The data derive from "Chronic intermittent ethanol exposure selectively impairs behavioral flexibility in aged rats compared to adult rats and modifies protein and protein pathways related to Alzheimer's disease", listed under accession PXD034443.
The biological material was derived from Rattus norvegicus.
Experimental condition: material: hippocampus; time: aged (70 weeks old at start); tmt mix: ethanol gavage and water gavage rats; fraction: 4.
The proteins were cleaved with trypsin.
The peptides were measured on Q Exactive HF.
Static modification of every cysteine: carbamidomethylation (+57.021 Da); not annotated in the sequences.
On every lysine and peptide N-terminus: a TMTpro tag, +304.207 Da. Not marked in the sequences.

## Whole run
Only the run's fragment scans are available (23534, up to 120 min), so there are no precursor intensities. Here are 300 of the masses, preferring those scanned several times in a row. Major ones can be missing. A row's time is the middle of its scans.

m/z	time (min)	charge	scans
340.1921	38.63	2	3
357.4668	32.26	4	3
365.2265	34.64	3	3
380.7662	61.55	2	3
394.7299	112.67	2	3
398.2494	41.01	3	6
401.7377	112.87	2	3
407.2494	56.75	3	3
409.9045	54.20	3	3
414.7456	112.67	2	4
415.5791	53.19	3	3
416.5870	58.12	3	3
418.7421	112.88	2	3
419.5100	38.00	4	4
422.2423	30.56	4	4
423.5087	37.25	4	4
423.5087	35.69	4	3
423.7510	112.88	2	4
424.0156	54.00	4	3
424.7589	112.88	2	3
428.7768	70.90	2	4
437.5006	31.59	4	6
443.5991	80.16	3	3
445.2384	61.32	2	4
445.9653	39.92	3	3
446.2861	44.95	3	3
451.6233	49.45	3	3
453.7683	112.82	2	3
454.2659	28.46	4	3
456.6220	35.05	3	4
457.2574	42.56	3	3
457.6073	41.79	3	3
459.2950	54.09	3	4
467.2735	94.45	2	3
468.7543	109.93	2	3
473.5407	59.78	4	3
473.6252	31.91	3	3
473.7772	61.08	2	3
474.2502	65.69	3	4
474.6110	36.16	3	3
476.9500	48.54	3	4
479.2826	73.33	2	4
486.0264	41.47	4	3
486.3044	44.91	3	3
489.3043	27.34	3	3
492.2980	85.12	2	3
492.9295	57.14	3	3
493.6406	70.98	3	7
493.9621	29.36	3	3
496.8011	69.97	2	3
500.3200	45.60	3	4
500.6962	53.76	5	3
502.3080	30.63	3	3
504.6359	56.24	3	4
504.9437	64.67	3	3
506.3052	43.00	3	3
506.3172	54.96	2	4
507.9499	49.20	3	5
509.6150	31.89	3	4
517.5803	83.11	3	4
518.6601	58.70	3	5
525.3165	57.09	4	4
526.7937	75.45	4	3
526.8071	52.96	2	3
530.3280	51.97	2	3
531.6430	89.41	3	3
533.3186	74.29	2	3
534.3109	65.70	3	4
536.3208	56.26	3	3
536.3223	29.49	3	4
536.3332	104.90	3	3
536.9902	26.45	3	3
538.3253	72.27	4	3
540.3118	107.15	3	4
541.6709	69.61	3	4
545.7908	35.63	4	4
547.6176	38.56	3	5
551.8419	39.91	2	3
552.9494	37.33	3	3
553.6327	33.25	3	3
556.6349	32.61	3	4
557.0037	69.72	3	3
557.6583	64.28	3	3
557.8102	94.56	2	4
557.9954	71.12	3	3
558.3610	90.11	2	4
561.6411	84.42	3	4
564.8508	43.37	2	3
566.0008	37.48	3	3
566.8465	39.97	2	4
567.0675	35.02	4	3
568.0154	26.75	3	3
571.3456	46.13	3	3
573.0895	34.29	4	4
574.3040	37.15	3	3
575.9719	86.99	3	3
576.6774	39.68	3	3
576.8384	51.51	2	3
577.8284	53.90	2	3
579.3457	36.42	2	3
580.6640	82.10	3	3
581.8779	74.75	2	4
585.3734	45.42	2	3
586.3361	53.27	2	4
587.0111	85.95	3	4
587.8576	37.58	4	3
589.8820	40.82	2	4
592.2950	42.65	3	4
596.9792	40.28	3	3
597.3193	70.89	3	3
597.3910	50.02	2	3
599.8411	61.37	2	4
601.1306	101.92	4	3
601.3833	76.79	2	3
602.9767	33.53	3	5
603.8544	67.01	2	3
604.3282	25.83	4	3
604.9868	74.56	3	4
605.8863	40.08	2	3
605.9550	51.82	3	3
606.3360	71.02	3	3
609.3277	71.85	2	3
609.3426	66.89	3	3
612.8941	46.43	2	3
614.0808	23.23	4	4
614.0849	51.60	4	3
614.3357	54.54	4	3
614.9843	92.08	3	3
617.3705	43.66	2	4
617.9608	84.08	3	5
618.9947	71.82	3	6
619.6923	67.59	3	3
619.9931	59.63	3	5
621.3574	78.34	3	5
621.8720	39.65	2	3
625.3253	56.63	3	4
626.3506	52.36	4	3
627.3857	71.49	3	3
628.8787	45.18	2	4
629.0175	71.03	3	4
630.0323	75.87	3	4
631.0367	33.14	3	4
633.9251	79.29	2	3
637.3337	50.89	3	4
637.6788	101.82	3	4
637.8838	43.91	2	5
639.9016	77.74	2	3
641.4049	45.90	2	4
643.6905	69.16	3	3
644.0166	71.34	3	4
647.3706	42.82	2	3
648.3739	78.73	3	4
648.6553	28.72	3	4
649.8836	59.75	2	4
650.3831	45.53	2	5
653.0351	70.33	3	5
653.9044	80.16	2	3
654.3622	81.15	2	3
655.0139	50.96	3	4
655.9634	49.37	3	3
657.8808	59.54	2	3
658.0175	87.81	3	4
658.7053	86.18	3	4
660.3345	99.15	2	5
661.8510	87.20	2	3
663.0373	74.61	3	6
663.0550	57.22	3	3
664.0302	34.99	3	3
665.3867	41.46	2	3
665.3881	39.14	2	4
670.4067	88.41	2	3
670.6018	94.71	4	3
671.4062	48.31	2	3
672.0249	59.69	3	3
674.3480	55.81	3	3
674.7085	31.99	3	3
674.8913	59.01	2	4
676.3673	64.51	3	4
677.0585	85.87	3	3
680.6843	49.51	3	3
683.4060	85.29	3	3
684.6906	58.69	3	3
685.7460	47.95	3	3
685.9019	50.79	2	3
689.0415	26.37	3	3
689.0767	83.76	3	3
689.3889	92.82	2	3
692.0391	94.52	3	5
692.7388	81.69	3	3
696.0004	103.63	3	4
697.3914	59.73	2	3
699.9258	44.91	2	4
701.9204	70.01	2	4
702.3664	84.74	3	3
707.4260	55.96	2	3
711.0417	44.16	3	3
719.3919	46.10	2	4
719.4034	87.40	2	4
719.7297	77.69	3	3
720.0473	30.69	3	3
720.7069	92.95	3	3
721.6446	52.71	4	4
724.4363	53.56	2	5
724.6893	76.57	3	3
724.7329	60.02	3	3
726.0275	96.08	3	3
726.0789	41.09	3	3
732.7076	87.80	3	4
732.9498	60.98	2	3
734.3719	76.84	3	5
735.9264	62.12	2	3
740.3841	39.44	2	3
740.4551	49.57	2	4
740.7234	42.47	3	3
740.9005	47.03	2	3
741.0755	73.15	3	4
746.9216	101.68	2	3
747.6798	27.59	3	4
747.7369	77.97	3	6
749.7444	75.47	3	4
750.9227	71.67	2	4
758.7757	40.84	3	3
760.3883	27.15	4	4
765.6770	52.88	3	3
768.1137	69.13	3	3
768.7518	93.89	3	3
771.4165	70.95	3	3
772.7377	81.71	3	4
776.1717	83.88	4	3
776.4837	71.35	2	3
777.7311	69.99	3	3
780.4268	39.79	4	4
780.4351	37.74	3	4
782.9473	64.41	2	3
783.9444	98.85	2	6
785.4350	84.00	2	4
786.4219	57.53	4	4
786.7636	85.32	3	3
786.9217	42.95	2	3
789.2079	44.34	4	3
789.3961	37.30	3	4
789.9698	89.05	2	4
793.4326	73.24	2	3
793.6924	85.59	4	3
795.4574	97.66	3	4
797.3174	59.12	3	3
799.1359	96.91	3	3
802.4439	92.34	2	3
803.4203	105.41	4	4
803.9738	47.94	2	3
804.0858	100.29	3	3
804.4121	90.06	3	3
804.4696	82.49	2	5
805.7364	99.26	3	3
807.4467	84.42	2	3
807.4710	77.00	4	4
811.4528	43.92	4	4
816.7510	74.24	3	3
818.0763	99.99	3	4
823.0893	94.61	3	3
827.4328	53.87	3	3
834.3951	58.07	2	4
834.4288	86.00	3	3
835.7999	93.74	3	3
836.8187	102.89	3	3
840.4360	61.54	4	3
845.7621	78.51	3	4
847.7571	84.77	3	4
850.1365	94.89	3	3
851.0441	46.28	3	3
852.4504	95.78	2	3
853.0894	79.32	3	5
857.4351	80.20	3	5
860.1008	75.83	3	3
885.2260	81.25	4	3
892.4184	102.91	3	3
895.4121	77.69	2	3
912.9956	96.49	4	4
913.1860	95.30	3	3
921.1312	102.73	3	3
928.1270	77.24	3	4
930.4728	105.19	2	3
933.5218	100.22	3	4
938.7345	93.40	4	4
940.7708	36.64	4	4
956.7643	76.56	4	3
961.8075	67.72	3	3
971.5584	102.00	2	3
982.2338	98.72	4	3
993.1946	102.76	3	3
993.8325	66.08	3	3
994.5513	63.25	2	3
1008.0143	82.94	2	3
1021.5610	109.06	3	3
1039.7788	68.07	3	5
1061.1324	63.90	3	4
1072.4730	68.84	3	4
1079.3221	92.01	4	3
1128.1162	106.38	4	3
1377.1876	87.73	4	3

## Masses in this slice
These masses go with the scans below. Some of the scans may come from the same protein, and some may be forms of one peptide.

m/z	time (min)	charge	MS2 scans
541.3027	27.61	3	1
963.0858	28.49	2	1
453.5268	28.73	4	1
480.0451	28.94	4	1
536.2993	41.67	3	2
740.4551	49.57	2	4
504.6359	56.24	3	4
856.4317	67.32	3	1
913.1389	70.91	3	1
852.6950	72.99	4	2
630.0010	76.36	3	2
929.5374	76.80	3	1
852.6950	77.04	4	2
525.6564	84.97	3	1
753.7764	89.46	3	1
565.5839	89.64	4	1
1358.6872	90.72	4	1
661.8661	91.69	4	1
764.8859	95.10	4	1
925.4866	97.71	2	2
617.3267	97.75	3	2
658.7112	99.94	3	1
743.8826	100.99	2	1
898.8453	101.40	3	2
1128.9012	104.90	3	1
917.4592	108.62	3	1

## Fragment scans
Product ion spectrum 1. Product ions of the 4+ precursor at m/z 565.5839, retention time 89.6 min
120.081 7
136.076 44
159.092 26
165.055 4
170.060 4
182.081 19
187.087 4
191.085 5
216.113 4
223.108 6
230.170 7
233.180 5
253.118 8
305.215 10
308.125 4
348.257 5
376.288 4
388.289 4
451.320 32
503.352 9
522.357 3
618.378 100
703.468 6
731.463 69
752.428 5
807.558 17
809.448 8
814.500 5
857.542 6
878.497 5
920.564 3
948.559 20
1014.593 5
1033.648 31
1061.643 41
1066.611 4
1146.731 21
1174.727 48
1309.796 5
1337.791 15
Leading candidate: RPFGVSLLYIGWDK
Certainty: secure
Source protein: Proteasome subunit alpha type-4 (Psma4, P21670)
Identified fragments:
120.081  F immonium
136.076  Y immonium
159.092  W immonium
305.215  whole tag
451.320  y1
752.428  y3
809.448  y4
920.564  a6
948.559  b6
1033.648  a7
1061.643  b7
1146.731  a8
1174.727  b8
1309.796  a9
1337.791  b9

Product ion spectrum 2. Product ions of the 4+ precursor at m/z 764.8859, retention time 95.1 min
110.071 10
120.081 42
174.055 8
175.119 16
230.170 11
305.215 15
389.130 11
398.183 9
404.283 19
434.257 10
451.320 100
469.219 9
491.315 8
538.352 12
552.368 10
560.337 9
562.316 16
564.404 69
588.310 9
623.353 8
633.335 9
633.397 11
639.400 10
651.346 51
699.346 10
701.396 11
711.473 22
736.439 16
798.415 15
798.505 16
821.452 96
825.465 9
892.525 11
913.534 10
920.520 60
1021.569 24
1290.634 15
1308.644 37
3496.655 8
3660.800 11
Leading candidate: unidentified

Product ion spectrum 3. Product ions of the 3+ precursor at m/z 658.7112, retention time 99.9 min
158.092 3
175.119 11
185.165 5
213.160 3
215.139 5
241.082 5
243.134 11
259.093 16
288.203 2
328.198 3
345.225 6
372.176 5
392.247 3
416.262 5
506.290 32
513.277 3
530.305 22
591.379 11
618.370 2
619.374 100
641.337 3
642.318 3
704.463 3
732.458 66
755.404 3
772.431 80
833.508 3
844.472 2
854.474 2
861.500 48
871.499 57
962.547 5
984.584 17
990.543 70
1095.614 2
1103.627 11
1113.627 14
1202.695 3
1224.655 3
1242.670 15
Leading candidate: SNLLEELVLENAGLR
Certainty: secure
Source protein: Capping protein regulator and myosin 1 linker 1 (Carmil1, A0A8I6A2B1)
Identified fragments:
158.092  y1-NH3
175.119  y1
185.165  internal-LV-CO
213.160  internal-LV
215.139  internal-LE-CO
241.082  internal-EE-H2O
243.134  internal-LE
259.093  internal-EE
288.203  y2
328.198  y3-NH3
345.225  y3
372.176  internal-LEE
392.247  b1
416.262  y4
506.290  b2
513.277  y5-NH3
530.305  y5
591.379  a3
619.374  b3
641.337  y6-H2O
642.318  y6-NH3
704.463  a4
732.458  b4
755.404  y7-NH3
772.431  y7
833.508  a5
844.472  b5-NH3
854.474  y8-NH3
861.500  b5
871.499  y8
962.547  a6
984.584  y9
990.543  b6
1095.614  y10-H2O
1103.627  b7
1113.627  y10
1202.695  b8
1224.655  y11-H2O
1242.670  y11

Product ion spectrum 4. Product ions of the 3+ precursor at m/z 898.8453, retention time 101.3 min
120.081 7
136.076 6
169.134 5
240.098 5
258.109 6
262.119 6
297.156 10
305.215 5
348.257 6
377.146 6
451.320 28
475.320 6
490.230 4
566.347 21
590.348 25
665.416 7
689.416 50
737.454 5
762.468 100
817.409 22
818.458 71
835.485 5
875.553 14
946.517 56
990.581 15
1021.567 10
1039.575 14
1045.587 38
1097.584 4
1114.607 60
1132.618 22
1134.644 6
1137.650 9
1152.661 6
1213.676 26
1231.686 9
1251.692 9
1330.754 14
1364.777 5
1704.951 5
Leading candidate: GIDVEQVSVVINFDLPVDK
Certainty: secure
Source protein: RNA helicase (Ddx19b, A0A8I6GAE6)
Identified fragments:
120.081  F immonium
240.098  internal-EQ-H2O
258.109  internal-EQ
262.119  internal-NF
305.215  whole tag
377.146  internal-NFD
451.320  y1
475.320  b2
490.230  internal-INFD
566.347  y2
590.348  b3
665.416  y3
689.416  b4
762.468  y4
818.458  b5
875.553  y5
946.517  b6
990.581  y6
1045.587  b7
1114.607  b8-H2O
1132.618  b8
1137.650  y7
1213.676  b9-H2O
1231.686  b9
1251.692  y8
1330.754  b10
1364.777  y9
1704.951  b13

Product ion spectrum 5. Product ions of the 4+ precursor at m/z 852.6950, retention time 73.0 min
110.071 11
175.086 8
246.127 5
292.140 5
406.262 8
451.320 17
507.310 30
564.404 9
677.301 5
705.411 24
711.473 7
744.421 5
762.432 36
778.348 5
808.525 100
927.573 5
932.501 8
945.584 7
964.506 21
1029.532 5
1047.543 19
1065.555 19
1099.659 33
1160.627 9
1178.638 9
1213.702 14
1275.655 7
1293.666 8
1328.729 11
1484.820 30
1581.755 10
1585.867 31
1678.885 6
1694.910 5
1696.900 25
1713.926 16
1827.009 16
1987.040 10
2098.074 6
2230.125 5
Leading candidate: TTPTGW[+15.9949]TLDQCIQTGVDNPGHPFIK
Certainty: probable
Source protein: Creatine kinase U-type, mitochondrial (Ckmt1, P25809)
Identified fragments:
110.071  H immonium
292.140  internal-PGH
406.262  b1
451.320  y1
507.310  b2
564.404  y2
705.411  b4
711.473  y3
744.421  b5-H2O
762.432  b5
808.525  y4
945.584  y5
964.506  b6
1047.543  b7-H2O
1065.555  b7
1099.659  y7
1160.627  b8-H2O
1178.638  b8
1213.702  y8
1275.655  b9-H2O
1293.666  b9
1328.729  y9
1484.820  y11
1581.755  b11
1585.867  y12
1696.900  y13-NH3
1713.926  y13
1827.009  y14
1987.040  y15
2098.074  y16-NH3
2230.125  y17

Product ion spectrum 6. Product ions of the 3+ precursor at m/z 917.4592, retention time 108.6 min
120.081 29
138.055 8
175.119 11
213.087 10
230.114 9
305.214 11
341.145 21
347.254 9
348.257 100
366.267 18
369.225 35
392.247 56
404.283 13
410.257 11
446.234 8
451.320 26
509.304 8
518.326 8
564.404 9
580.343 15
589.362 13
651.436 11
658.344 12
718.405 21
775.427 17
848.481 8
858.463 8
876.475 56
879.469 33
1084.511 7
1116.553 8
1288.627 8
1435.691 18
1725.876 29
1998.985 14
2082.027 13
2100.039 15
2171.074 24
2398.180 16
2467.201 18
Leading candidate: unassigned

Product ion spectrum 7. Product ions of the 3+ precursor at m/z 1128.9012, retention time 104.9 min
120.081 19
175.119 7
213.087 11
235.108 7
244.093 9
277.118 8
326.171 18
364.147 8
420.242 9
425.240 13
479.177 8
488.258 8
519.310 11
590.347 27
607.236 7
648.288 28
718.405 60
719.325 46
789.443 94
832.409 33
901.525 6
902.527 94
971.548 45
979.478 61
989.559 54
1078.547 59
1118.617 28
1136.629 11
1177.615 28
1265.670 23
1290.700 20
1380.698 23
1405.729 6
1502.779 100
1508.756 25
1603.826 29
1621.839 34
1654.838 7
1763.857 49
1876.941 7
Leading candidate: DVAQALSFEDQICTPDLVVFLACANQR
Certainty: secure
Source protein: Adenylate kinase 5 (Ak5, A0A8I6GL77)
Identified fragments:
120.081  F immonium
175.119  y1
213.087  internal-PD
235.108  internal-SF
244.093  internal-DQ
277.118  internal-FE
326.171  internal-PDL
364.147  internal-SFE
420.242  b1
425.240  internal-PDLV
479.177  internal-SFED
488.258  y4
519.310  b2
590.347  b3
648.288  y5
718.405  b4
719.325  y6
789.443  b5
832.409  y7
902.527  b6
971.548  b7-H2O
979.478  y8
989.559  b7
1078.547  y9
1118.617  b8-H2O
1136.629  b8
1177.615  y10
1265.670  b9
1290.700  y11
1380.698  b10
1405.729  y12
1502.779  y13
1508.756  b11
1603.826  y14
1621.839  b12
1763.857  y15
1876.941  y16

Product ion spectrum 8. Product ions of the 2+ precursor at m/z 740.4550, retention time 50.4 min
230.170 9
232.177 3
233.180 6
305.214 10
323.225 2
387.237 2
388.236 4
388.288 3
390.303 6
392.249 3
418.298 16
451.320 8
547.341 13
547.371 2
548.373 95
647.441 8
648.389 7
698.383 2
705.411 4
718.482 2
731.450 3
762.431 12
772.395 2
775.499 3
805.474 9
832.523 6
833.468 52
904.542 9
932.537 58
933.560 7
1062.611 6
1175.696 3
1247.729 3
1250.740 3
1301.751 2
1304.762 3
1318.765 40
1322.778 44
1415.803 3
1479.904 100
Leading candidate: LETGGAVPK
Certainty: secure
Source protein: Uncharacterized protein C6orf47 homolog (G4, Q6MG51)
Identified fragments:
305.214  whole tag
390.303  a1
418.298  b1
451.320  y1
547.341  b2
548.373  y2
647.441  y3
648.389  b3
705.411  b4
718.482  y4
731.450  prec-H2O(2+)
762.431  b5
775.499  y5
805.474  a6
832.523  y6
833.468  b6
904.542  a7
932.537  b7
933.560  y7
1062.611  y8
1479.904  prec

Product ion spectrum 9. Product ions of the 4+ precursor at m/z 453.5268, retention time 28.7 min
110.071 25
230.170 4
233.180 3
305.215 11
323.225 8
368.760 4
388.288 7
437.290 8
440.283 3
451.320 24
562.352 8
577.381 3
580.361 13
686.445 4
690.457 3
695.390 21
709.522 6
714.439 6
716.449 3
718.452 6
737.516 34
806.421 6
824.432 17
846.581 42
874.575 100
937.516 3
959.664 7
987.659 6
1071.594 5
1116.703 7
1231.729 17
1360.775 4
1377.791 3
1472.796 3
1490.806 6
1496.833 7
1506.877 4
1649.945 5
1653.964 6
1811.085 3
Leading candidate: KHIEDEK
Certainty: secure
Source protein: Branched-chain alpha-ketoacid dehydrogenase kinase (Bckdk, Q00972)
Identified fragments:
110.071  H immonium
305.215  whole tag
451.320  y1
562.352  y2-H2O
580.361  y2
695.390  y3
709.522  a1
737.516  b1
806.421  y4-H2O
824.432  y4
846.581  a2
874.575  b2
937.516  y5
959.664  a3
987.659  b3
1116.703  b4
1231.729  b5
1360.775  b6
1811.085  prec

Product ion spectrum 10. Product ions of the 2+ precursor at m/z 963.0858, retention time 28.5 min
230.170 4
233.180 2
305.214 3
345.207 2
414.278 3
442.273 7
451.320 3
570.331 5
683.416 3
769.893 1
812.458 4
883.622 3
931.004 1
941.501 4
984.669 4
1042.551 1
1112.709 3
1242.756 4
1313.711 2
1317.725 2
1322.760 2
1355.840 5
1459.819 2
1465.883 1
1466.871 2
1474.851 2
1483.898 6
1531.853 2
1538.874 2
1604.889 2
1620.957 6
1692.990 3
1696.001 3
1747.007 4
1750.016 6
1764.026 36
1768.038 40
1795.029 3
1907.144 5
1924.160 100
Leading candidate: HQLEETKK
Certainty: secure
Source protein: Oxysterol-binding protein (Osbp, D4A9D8)
Identified fragments:
305.214  whole tag
414.278  a1
442.273  b1
451.320  y1
570.331  b2
683.416  b3
812.458  b4
883.622  y2
941.501  b5
984.669  y3
1042.551  b6
1242.756  y5
1355.840  y6
1465.883  y7-H2O
1466.871  y7-NH3
1474.851  b7
1483.898  y7

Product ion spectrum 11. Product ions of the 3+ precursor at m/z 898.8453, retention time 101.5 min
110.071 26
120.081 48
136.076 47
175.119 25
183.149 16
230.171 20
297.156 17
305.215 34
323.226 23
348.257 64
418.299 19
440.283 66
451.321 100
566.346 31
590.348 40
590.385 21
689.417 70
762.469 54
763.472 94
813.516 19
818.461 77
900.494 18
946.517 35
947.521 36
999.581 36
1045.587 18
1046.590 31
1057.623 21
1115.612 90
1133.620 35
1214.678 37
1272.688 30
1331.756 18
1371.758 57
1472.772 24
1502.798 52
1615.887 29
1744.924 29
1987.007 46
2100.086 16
The same precursor as scan 4 and at about the same time. Recurring here: that scan's b3, b4, b5, b6, b7, y1, y2 and y4.
Leading candidate: GIDVEQVSVVINFDLPVDK
Certainty: probable
Source protein: RNA helicase (Ddx19b, A0A8I6GAE6)
Identified fragments:
120.081  F immonium
305.215  whole tag
451.321  y1
566.346  y2
590.348  b3
689.417  b4
762.469  y4
818.461  b5
946.517  b6
947.521  b6 M+1
1045.587  b7

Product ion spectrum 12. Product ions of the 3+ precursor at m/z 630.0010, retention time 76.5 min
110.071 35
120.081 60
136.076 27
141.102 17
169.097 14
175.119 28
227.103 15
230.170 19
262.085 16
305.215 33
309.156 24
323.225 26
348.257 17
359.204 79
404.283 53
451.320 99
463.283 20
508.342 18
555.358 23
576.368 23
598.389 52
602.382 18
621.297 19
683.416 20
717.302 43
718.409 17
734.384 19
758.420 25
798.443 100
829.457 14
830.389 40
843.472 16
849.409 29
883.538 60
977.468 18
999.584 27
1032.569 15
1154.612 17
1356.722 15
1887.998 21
Leading candidate: HLQDLQDLFDPSR
Certainty: secure
Source protein: Rap guanine nucleotide exchange factor 6 (Rapgef6, A0A8I6ADK8)
Identified fragments:
110.071  H immonium
120.081  F immonium
175.119  y1
305.215  whole tag
359.204  y3
555.358  b2
621.297  y5
683.416  b3
734.384  y6
798.443  b4
849.409  y7
977.468  y8
1154.612  b7
1887.998  prec

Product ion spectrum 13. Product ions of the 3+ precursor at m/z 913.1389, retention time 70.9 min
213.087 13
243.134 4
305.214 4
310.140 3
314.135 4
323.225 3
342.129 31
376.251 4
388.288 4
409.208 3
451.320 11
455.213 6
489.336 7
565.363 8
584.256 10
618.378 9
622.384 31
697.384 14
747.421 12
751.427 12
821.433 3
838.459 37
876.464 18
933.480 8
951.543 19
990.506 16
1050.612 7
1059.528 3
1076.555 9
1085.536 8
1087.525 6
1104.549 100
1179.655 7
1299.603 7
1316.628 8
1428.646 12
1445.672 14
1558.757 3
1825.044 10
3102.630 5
Leading candidate: AIEEEGGNPDEIEVISEGNK
Certainty: secure
Source protein: Scaffold attachment factor B1 (Safb, O88453)
Identified fragments:
213.087  internal-PD
243.134  internal-IE
305.214  whole tag
342.129  internal-PDE
376.251  b1
451.320  y1
455.213  internal-PDEI
489.336  b2
565.363  y2
584.256  internal-PDEIE
618.378  b3
622.384  y3
747.421  b4
751.427  y4
821.433  y5-NH3
838.459  y5
876.464  b5
933.480  b6
951.543  y6
990.506  b7
1050.612  y7
1076.555  a8
1087.525  b8-NH3
1104.549  b8
1179.655  y8
1299.603  b10-NH3
1316.628  b10
1428.646  b11-NH3
1445.672  b11
1558.757  b12

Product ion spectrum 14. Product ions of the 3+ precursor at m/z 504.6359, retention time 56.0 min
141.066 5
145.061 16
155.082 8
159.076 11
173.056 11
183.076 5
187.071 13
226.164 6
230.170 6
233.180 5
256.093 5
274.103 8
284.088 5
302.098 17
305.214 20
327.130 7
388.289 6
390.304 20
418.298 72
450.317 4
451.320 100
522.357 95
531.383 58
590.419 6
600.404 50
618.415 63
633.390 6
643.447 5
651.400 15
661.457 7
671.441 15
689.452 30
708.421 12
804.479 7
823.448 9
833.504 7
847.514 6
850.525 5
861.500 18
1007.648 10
Leading candidate: LVTQDAEK
Certainty: favoured
Also possible: LVTQDEAK (outside chance)
The peaks leave doubt about the order of one residue pair.
Source protein: Lysine-specific demethylase 5B (Kdm5b, A0A0G2K3N6), if the peptide is right
Identified fragments (first sequence):
159.076  internal-DA-CO
187.071  internal-DA
226.164  y1(2+)
305.214  whole tag
390.304  a1
418.298  b1
451.320  y1
590.419  a3
600.404  b3-H2O
618.415  b3
633.390  y3-H2O
651.400  y3
833.504  a5
861.500  b5

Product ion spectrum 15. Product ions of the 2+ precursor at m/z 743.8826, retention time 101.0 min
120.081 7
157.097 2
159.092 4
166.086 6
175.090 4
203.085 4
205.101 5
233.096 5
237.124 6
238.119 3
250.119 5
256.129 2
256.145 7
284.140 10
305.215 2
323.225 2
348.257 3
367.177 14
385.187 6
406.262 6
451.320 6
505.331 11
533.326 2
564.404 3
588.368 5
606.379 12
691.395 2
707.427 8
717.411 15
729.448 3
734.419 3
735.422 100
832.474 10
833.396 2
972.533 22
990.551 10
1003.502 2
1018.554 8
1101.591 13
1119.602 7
Leading candidate: TVTEPWTMAF
Certainty: secure
Source protein: Cap-specific mRNA (nucleoside-2'-O-)-methyltransferase 1 (Cmtr1, Q5U2Z5)
Identified fragments:
120.081  F immonium
159.092  W immonium
166.086  y1
175.090  internal-MA-CO
203.085  internal-MA
205.101  internal-TM-CO
233.096  internal-TM
237.124  y2
256.145  internal-PW-CO
284.140  internal-PW
305.215  whole tag
367.177  internal-PWT-H2O
385.187  internal-PWT
406.262  b1
505.331  b2
588.368  b3-H2O
606.379  b3
707.427  a4
717.411  b4-H2O
735.422  b4
832.474  b5
1018.554  b6
1101.591  b7-H2O
1119.602  b7

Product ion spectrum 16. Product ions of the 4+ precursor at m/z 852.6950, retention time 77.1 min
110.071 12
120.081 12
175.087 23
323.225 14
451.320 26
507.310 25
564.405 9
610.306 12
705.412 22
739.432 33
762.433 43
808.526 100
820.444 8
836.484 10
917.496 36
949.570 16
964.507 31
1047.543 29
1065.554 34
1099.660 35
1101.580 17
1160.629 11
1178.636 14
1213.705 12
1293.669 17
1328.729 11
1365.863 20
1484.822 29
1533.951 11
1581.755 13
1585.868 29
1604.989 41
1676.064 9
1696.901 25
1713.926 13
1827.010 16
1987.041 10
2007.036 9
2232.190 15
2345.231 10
The same precursor as scan 5, but 4 min later. Recurring here: scan 5's y7, y8, y9, y11, y12, y13, y14 and y15.
Leading candidate: TTPTGW[+15.9949]TLDQCIQTGVDNPGHPFIK
Certainty: probable
Source protein: Creatine kinase U-type, mitochondrial (Ckmt1, P25809)
Identified fragments:
110.071  H immonium
120.081  F immonium
451.320  y1
507.310  b2
564.405  y2
705.412  b4
762.433  b5
808.526  y4
964.507  b6
1047.543  b7-H2O
1065.554  b7
1099.660  y7
1160.629  b8-H2O
1178.636  b8
1213.705  y8
1293.669  b9
1328.729  y9
1484.822  y11
1581.755  b11
1585.868  y12
1696.901  y13-NH3
1713.926  y13
1827.010  y14
1987.041  y15

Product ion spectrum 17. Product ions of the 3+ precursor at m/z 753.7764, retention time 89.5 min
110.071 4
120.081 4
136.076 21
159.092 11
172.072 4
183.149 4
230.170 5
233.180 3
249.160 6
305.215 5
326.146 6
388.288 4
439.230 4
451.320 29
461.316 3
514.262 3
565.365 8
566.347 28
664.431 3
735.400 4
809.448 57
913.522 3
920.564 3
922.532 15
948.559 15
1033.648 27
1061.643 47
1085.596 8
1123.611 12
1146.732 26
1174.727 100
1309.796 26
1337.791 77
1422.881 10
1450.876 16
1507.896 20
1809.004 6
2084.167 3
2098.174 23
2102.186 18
The same neutral mass as scan 1, at another charge and at about the same time. Shared peaks include that scan's b6, b7, b8, b9, y1 and y4.
Leading candidate: RPFGVSLLYIGWDK
Certainty: secure
Source protein: Proteasome subunit alpha type-4 (Psma4, P21670)
Identified fragments:
120.081  F immonium
136.076  Y immonium
159.092  W immonium
305.215  whole tag
451.320  y1
461.316  b1
566.347  y2
735.400  y3-NH3
809.448  y4
920.564  a6
922.532  y5
948.559  b6
1033.648  a7
1061.643  b7
1085.596  y6
1146.732  a8
1174.727  b8
1309.796  a9
1337.791  b9
1422.881  a10
1450.876  b10
1507.896  b11
1809.004  b13

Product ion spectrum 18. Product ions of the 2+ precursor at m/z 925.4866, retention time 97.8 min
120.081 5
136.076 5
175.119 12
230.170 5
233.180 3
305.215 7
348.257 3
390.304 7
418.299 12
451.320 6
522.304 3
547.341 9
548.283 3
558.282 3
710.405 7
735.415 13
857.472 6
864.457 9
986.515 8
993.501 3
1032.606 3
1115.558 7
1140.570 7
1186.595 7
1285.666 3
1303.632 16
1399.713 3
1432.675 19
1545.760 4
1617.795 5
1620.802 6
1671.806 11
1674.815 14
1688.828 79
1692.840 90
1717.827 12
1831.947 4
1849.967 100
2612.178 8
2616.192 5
Leading candidate: IEYFEEAVNYLR
Certainty: secure
Source protein: Acyl-coenzyme A thioesterase 1 (Acot1, O88267) (or a close relative)
Identified fragments:
120.081  F immonium
136.076  Y immonium
175.119  y1
305.215  whole tag
390.304  a1
418.299  b1
547.341  b2
548.283  y4-NH3
710.405  b3
735.415  y6
857.472  b4
864.457  y7
986.515  b5
993.501  y8
1115.558  b6
1140.570  y9
1186.595  b7
1285.666  b8
1303.632  y10
1399.713  b9
1432.675  y11
1849.967  prec

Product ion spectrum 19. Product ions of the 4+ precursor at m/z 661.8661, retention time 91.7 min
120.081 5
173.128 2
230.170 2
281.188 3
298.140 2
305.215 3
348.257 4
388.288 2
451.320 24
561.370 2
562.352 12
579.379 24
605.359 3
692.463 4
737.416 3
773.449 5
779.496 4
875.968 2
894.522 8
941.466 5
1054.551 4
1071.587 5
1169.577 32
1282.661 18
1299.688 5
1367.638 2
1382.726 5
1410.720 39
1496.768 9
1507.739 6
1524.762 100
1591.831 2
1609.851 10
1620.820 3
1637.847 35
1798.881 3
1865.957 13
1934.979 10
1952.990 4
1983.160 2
Leading candidate: SYRDDIDLQNLIDSLQK
Certainty: secure
Source protein: Tetraspanin (Tspan14, D4A0Z1)
Identified fragments:
305.215  whole tag
451.320  y1
561.370  y2-H2O
562.352  y2-NH3
579.379  y2
692.463  y3
779.496  y4
875.968  b12(2+)
894.522  y5
941.466  b5
1054.551  b6
1169.577  b7
1282.661  b8
1382.726  a9
1410.720  b9
1496.768  a10
1507.739  b10-NH3
1524.762  b10
1609.851  a11
1620.820  b11-NH3
1637.847  b11
1865.957  b13
1934.979  b14-H2O
1952.990  b14

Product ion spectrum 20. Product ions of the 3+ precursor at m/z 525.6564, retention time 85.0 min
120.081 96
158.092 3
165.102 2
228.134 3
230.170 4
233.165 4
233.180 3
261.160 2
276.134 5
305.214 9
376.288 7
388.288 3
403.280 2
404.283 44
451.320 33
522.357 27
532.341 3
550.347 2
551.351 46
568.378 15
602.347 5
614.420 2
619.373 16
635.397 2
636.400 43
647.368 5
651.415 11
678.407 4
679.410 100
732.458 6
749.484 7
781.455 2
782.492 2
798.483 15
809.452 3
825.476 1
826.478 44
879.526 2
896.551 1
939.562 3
Leading candidate: VFQFLNAK
Certainty: secure
Source protein: Large ribosomal subunit protein eL24 (Rpl24, P83732)
Identified fragments:
120.081  F immonium
228.134  internal-LN
233.165  internal-FL-CO
261.160  internal-FL
276.134  internal-FQ
305.214  whole tag
376.288  a1
404.283  b1
451.320  y1
522.357  y2
551.351  b2
619.373  y3-NH3
636.400  y3
651.415  a3
679.410  b3
732.458  y4-NH3
749.484  y4
798.483  a4
809.452  b4-NH3
826.478  b4
879.526  y5-NH3
896.551  y5
939.562  b5

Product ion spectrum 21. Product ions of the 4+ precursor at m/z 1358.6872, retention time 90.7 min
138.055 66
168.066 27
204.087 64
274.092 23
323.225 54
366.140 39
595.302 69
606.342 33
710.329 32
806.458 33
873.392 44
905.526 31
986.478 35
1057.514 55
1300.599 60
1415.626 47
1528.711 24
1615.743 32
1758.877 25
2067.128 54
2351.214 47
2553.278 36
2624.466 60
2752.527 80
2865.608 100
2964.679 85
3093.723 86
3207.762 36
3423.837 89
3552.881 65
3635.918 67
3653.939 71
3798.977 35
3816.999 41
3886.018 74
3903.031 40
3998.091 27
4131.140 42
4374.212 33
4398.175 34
Leading candidate: not identified

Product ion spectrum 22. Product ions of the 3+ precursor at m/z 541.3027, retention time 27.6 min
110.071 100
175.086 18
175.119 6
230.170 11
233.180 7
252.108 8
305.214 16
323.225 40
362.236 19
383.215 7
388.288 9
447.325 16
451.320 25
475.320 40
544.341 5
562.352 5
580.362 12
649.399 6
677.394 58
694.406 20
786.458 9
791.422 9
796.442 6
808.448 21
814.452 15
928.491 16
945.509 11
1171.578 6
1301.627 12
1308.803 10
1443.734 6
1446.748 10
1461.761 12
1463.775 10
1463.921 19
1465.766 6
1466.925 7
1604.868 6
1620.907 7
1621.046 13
Leading candidate: GIW[+15.9949]HNNEK
Certainty: probable
Source protein: Creatine kinase U-type, mitochondrial (Ckmt1, P25809)
Identified fragments:
110.071  H immonium
252.108  internal-HN
305.214  whole tag
362.236  b1
447.325  a2
451.320  y1
475.320  b2
562.352  y2-H2O
580.362  y2
649.399  a3
677.394  b3
694.406  y3
786.458  a4
791.422  y4-NH3
796.442  b4-H2O
808.448  y4
814.452  b4
928.491  b5
945.509  y5
1171.578  b7

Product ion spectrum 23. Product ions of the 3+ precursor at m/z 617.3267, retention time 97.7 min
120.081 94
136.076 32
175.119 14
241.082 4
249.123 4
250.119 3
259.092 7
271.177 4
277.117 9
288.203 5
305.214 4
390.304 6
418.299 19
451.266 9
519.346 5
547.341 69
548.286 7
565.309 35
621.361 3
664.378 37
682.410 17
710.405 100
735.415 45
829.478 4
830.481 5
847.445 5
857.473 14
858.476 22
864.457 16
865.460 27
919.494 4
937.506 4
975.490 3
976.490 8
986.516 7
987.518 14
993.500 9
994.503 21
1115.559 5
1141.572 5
Same neutral mass as scan 18, in a different charge state and at about the same time. Recurring here: scan 18's b3, b4, b5, b6, y1, y6, y7 and y8.
Leading candidate: IEYFEEAVNYLR
Certainty: secure
Source protein: Acyl-coenzyme A thioesterase 1 (Acot1, O88267) (or a close relative)
Identified fragments:
120.081  F immonium
136.076  Y immonium
175.119  y1
241.082  internal-EE-H2O
249.123  internal-FE-CO
259.092  internal-EE
271.177  y2-NH3
277.117  internal-FE
288.203  y2
305.214  whole tag
390.304  a1
418.299  b1
451.266  y3
519.346  a2
547.341  b2
548.286  y4-NH3
565.309  y4
664.378  y5
682.410  a3
710.405  b3
735.415  y6
829.478  a4
857.473  b4
864.457  y7
975.490  y8-H2O
986.516  b5
993.500  y8
1115.559  b6

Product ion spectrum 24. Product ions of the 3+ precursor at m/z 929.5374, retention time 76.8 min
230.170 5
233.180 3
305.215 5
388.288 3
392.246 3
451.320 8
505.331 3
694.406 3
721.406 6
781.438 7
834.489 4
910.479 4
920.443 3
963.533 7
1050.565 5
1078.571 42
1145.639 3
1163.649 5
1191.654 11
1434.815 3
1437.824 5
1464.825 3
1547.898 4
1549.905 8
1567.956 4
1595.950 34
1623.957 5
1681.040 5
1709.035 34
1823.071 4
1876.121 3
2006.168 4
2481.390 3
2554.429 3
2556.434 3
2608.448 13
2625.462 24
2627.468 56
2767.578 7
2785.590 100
Leading candidate: SLSELESLKLPAESNEK
Certainty: secure
Source protein: Oxysterol-binding protein (Osbp, D4A9D8)
Identified fragments:
305.215  whole tag
392.246  b1
451.320  y1
505.331  b2
694.406  y3
721.406  b4
781.438  y4
834.489  b5
910.479  y5
963.533  b6
1050.565  b7
1078.571  y7
1145.639  b8-H2O
1163.649  b8
1191.654  y8
1567.956  a9
1595.950  b9
1623.957  y9
1681.040  a10
1709.035  b10
2006.168  b13

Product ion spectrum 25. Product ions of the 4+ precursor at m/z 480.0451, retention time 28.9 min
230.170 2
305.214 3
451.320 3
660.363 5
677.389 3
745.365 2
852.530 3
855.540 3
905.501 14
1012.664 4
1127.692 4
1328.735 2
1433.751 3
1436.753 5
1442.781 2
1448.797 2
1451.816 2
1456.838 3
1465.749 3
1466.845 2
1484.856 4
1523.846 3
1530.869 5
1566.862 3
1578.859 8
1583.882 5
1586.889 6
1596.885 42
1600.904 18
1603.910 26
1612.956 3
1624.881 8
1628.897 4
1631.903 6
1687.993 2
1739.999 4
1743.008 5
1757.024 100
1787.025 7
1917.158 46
Leading candidate: RSEIDKEK
Certainty: probable
Source protein: Serine/threonine-protein kinase PRP4 homolog (Prp4k, Q5RKH1)
Identified fragments:
305.214  whole tag
451.320  y1
660.363  b3-NH3
677.389  b3
905.501  b5
1012.664  y3
1127.692  y4
1456.838  y7
1466.845  b7
1917.158  prec

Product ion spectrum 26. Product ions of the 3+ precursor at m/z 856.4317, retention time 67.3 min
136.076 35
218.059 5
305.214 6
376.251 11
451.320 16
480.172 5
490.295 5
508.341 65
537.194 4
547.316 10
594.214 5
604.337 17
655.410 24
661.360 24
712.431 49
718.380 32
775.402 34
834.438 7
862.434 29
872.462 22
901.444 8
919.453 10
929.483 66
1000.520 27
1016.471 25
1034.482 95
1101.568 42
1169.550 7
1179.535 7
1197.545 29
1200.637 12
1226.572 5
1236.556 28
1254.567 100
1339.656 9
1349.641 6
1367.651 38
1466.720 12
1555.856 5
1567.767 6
Leading candidate: AGGGGGGGSGDYGLVTAGCGFGK
Certainty: secure
Source protein: Protein phosphatase (Pptc7, A6J1A7)
Identified fragments:
136.076  Y immonium
218.059  internal-GC
305.214  whole tag
376.251  b1
451.320  y1
490.295  b3
508.341  y2
547.316  b4
604.337  b5
655.410  y3
661.360  b6
712.431  y4
718.380  b7
775.402  b8
834.438  a9
862.434  b9
872.462  y5
901.444  b10-H2O
919.453  b10
929.483  y6
1000.520  y7
1016.471  b11-H2O
1034.482  b11
1101.568  y8
1169.550  a12
1179.535  b12-H2O
1197.545  b12
1200.637  y9
1226.572  a13
1236.556  b13-H2O
1254.567  b13
1339.656  a14
1349.641  b14-H2O
1367.651  b14
1466.720  b15
1567.767  b16

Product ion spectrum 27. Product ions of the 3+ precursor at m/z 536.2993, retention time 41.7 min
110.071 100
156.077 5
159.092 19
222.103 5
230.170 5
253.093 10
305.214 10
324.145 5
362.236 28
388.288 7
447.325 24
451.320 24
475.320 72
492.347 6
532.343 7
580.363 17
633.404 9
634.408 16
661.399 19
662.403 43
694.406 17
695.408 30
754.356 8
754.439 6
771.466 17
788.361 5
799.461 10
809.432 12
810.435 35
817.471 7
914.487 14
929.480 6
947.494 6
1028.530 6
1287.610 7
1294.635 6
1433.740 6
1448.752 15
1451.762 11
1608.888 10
Against scan 22, this peptide measures about 15.01 Da lighter. Recurring here: scan 22's b1, b2, y1, y2 and y3.
Leading candidate: GIWHN[+0.9840]NEK
Certainty: secure
Source protein: Creatine kinase U-type, mitochondrial (Ckmt1, P25809)
Identified fragments:
110.071  H immonium
159.092  W immonium
253.093  internal-HN[+0.9840]
305.214  whole tag
324.145  internal-WH
362.236  b1
447.325  a2
451.320  y1
475.320  b2
580.363  y2
633.404  a3
661.399  b3
694.406  y3
809.432  y4

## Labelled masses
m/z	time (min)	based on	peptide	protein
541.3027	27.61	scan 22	GIW[+15.9949]HNNEK	Ckmt1
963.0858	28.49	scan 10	HQLEETKK	Osbp
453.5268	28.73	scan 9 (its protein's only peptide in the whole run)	KHIEDEK	Bckdk (rests on one peptide)
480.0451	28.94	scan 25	RSEIDKEK	Prp4k
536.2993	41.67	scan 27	GIWHN[+0.9840]NEK	Ckmt1
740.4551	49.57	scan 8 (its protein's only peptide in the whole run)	LETGGAVPK	G4 (rests on one peptide)
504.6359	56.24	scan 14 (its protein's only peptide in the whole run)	LVTQDAEK (uncertain)	Kdm5b, if the peptide is right (rests on one peptide)
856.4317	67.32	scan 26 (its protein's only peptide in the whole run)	AGGGGGGGSGDYGLVTAGCGFGK	Pptc7 (rests on one peptide)
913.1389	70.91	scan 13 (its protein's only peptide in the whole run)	AIEEEGGNPDEIEVISEGNK	Safb (rests on one peptide)
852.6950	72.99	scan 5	TTPTGW[+15.9949]TLDQCIQTGVDNPGHPFIK	Ckmt1
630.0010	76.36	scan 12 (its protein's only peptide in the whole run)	HLQDLQDLFDPSR	Rapgef6 (rests on one peptide)
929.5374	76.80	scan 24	SLSELESLKLPAESNEK	Osbp
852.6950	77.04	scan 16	TTPTGW[+15.9949]TLDQCIQTGVDNPGHPFIK	Ckmt1
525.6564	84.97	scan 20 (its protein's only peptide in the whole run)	VFQFLNAK	Rpl24 (rests on one peptide)
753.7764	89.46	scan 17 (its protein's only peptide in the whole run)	RPFGVSLLYIGWDK	Psma4 (rests on one peptide)
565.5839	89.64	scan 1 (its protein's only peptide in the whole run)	RPFGVSLLYIGWDK	Psma4 (rests on one peptide)
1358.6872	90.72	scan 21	no label	-
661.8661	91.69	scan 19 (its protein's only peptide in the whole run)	SYRDDIDLQNLIDSLQK	Tspan14 (rests on one peptide)
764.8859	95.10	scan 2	no label	-
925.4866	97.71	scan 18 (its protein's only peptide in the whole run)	IEYFEEAVNYLR	Acot1 (or a close relative) (rests on one peptide)
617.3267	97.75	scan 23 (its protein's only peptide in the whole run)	IEYFEEAVNYLR	Acot1 (or a close relative) (rests on one peptide)
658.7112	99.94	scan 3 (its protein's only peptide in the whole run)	SNLLEELVLENAGLR	Carmil1 (rests on one peptide)
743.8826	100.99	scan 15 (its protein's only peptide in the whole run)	TVTEPWTMAF	Cmtr1 (rests on one peptide)
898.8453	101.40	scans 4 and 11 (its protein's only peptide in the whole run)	GIDVEQVSVVINFDLPVDK	Ddx19b (rests on one peptide)
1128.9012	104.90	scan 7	DVAQALSFEDQICTPDLVVFLACANQR	Ak5
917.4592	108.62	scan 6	no label	-

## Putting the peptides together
- Scans 5, 16, 22 and 27: 2 peptides of Creatine kinase U-type, mitochondrial (Ckmt1, P25809). These scans cover residues 80-104 and 250-257 of its 418 residues.
- Scans 10 and 24: 2 peptides of Oxysterol-binding protein (Osbp, D4A9D8). These scans cover residues 236-252 and 394-401 of its 805 residues.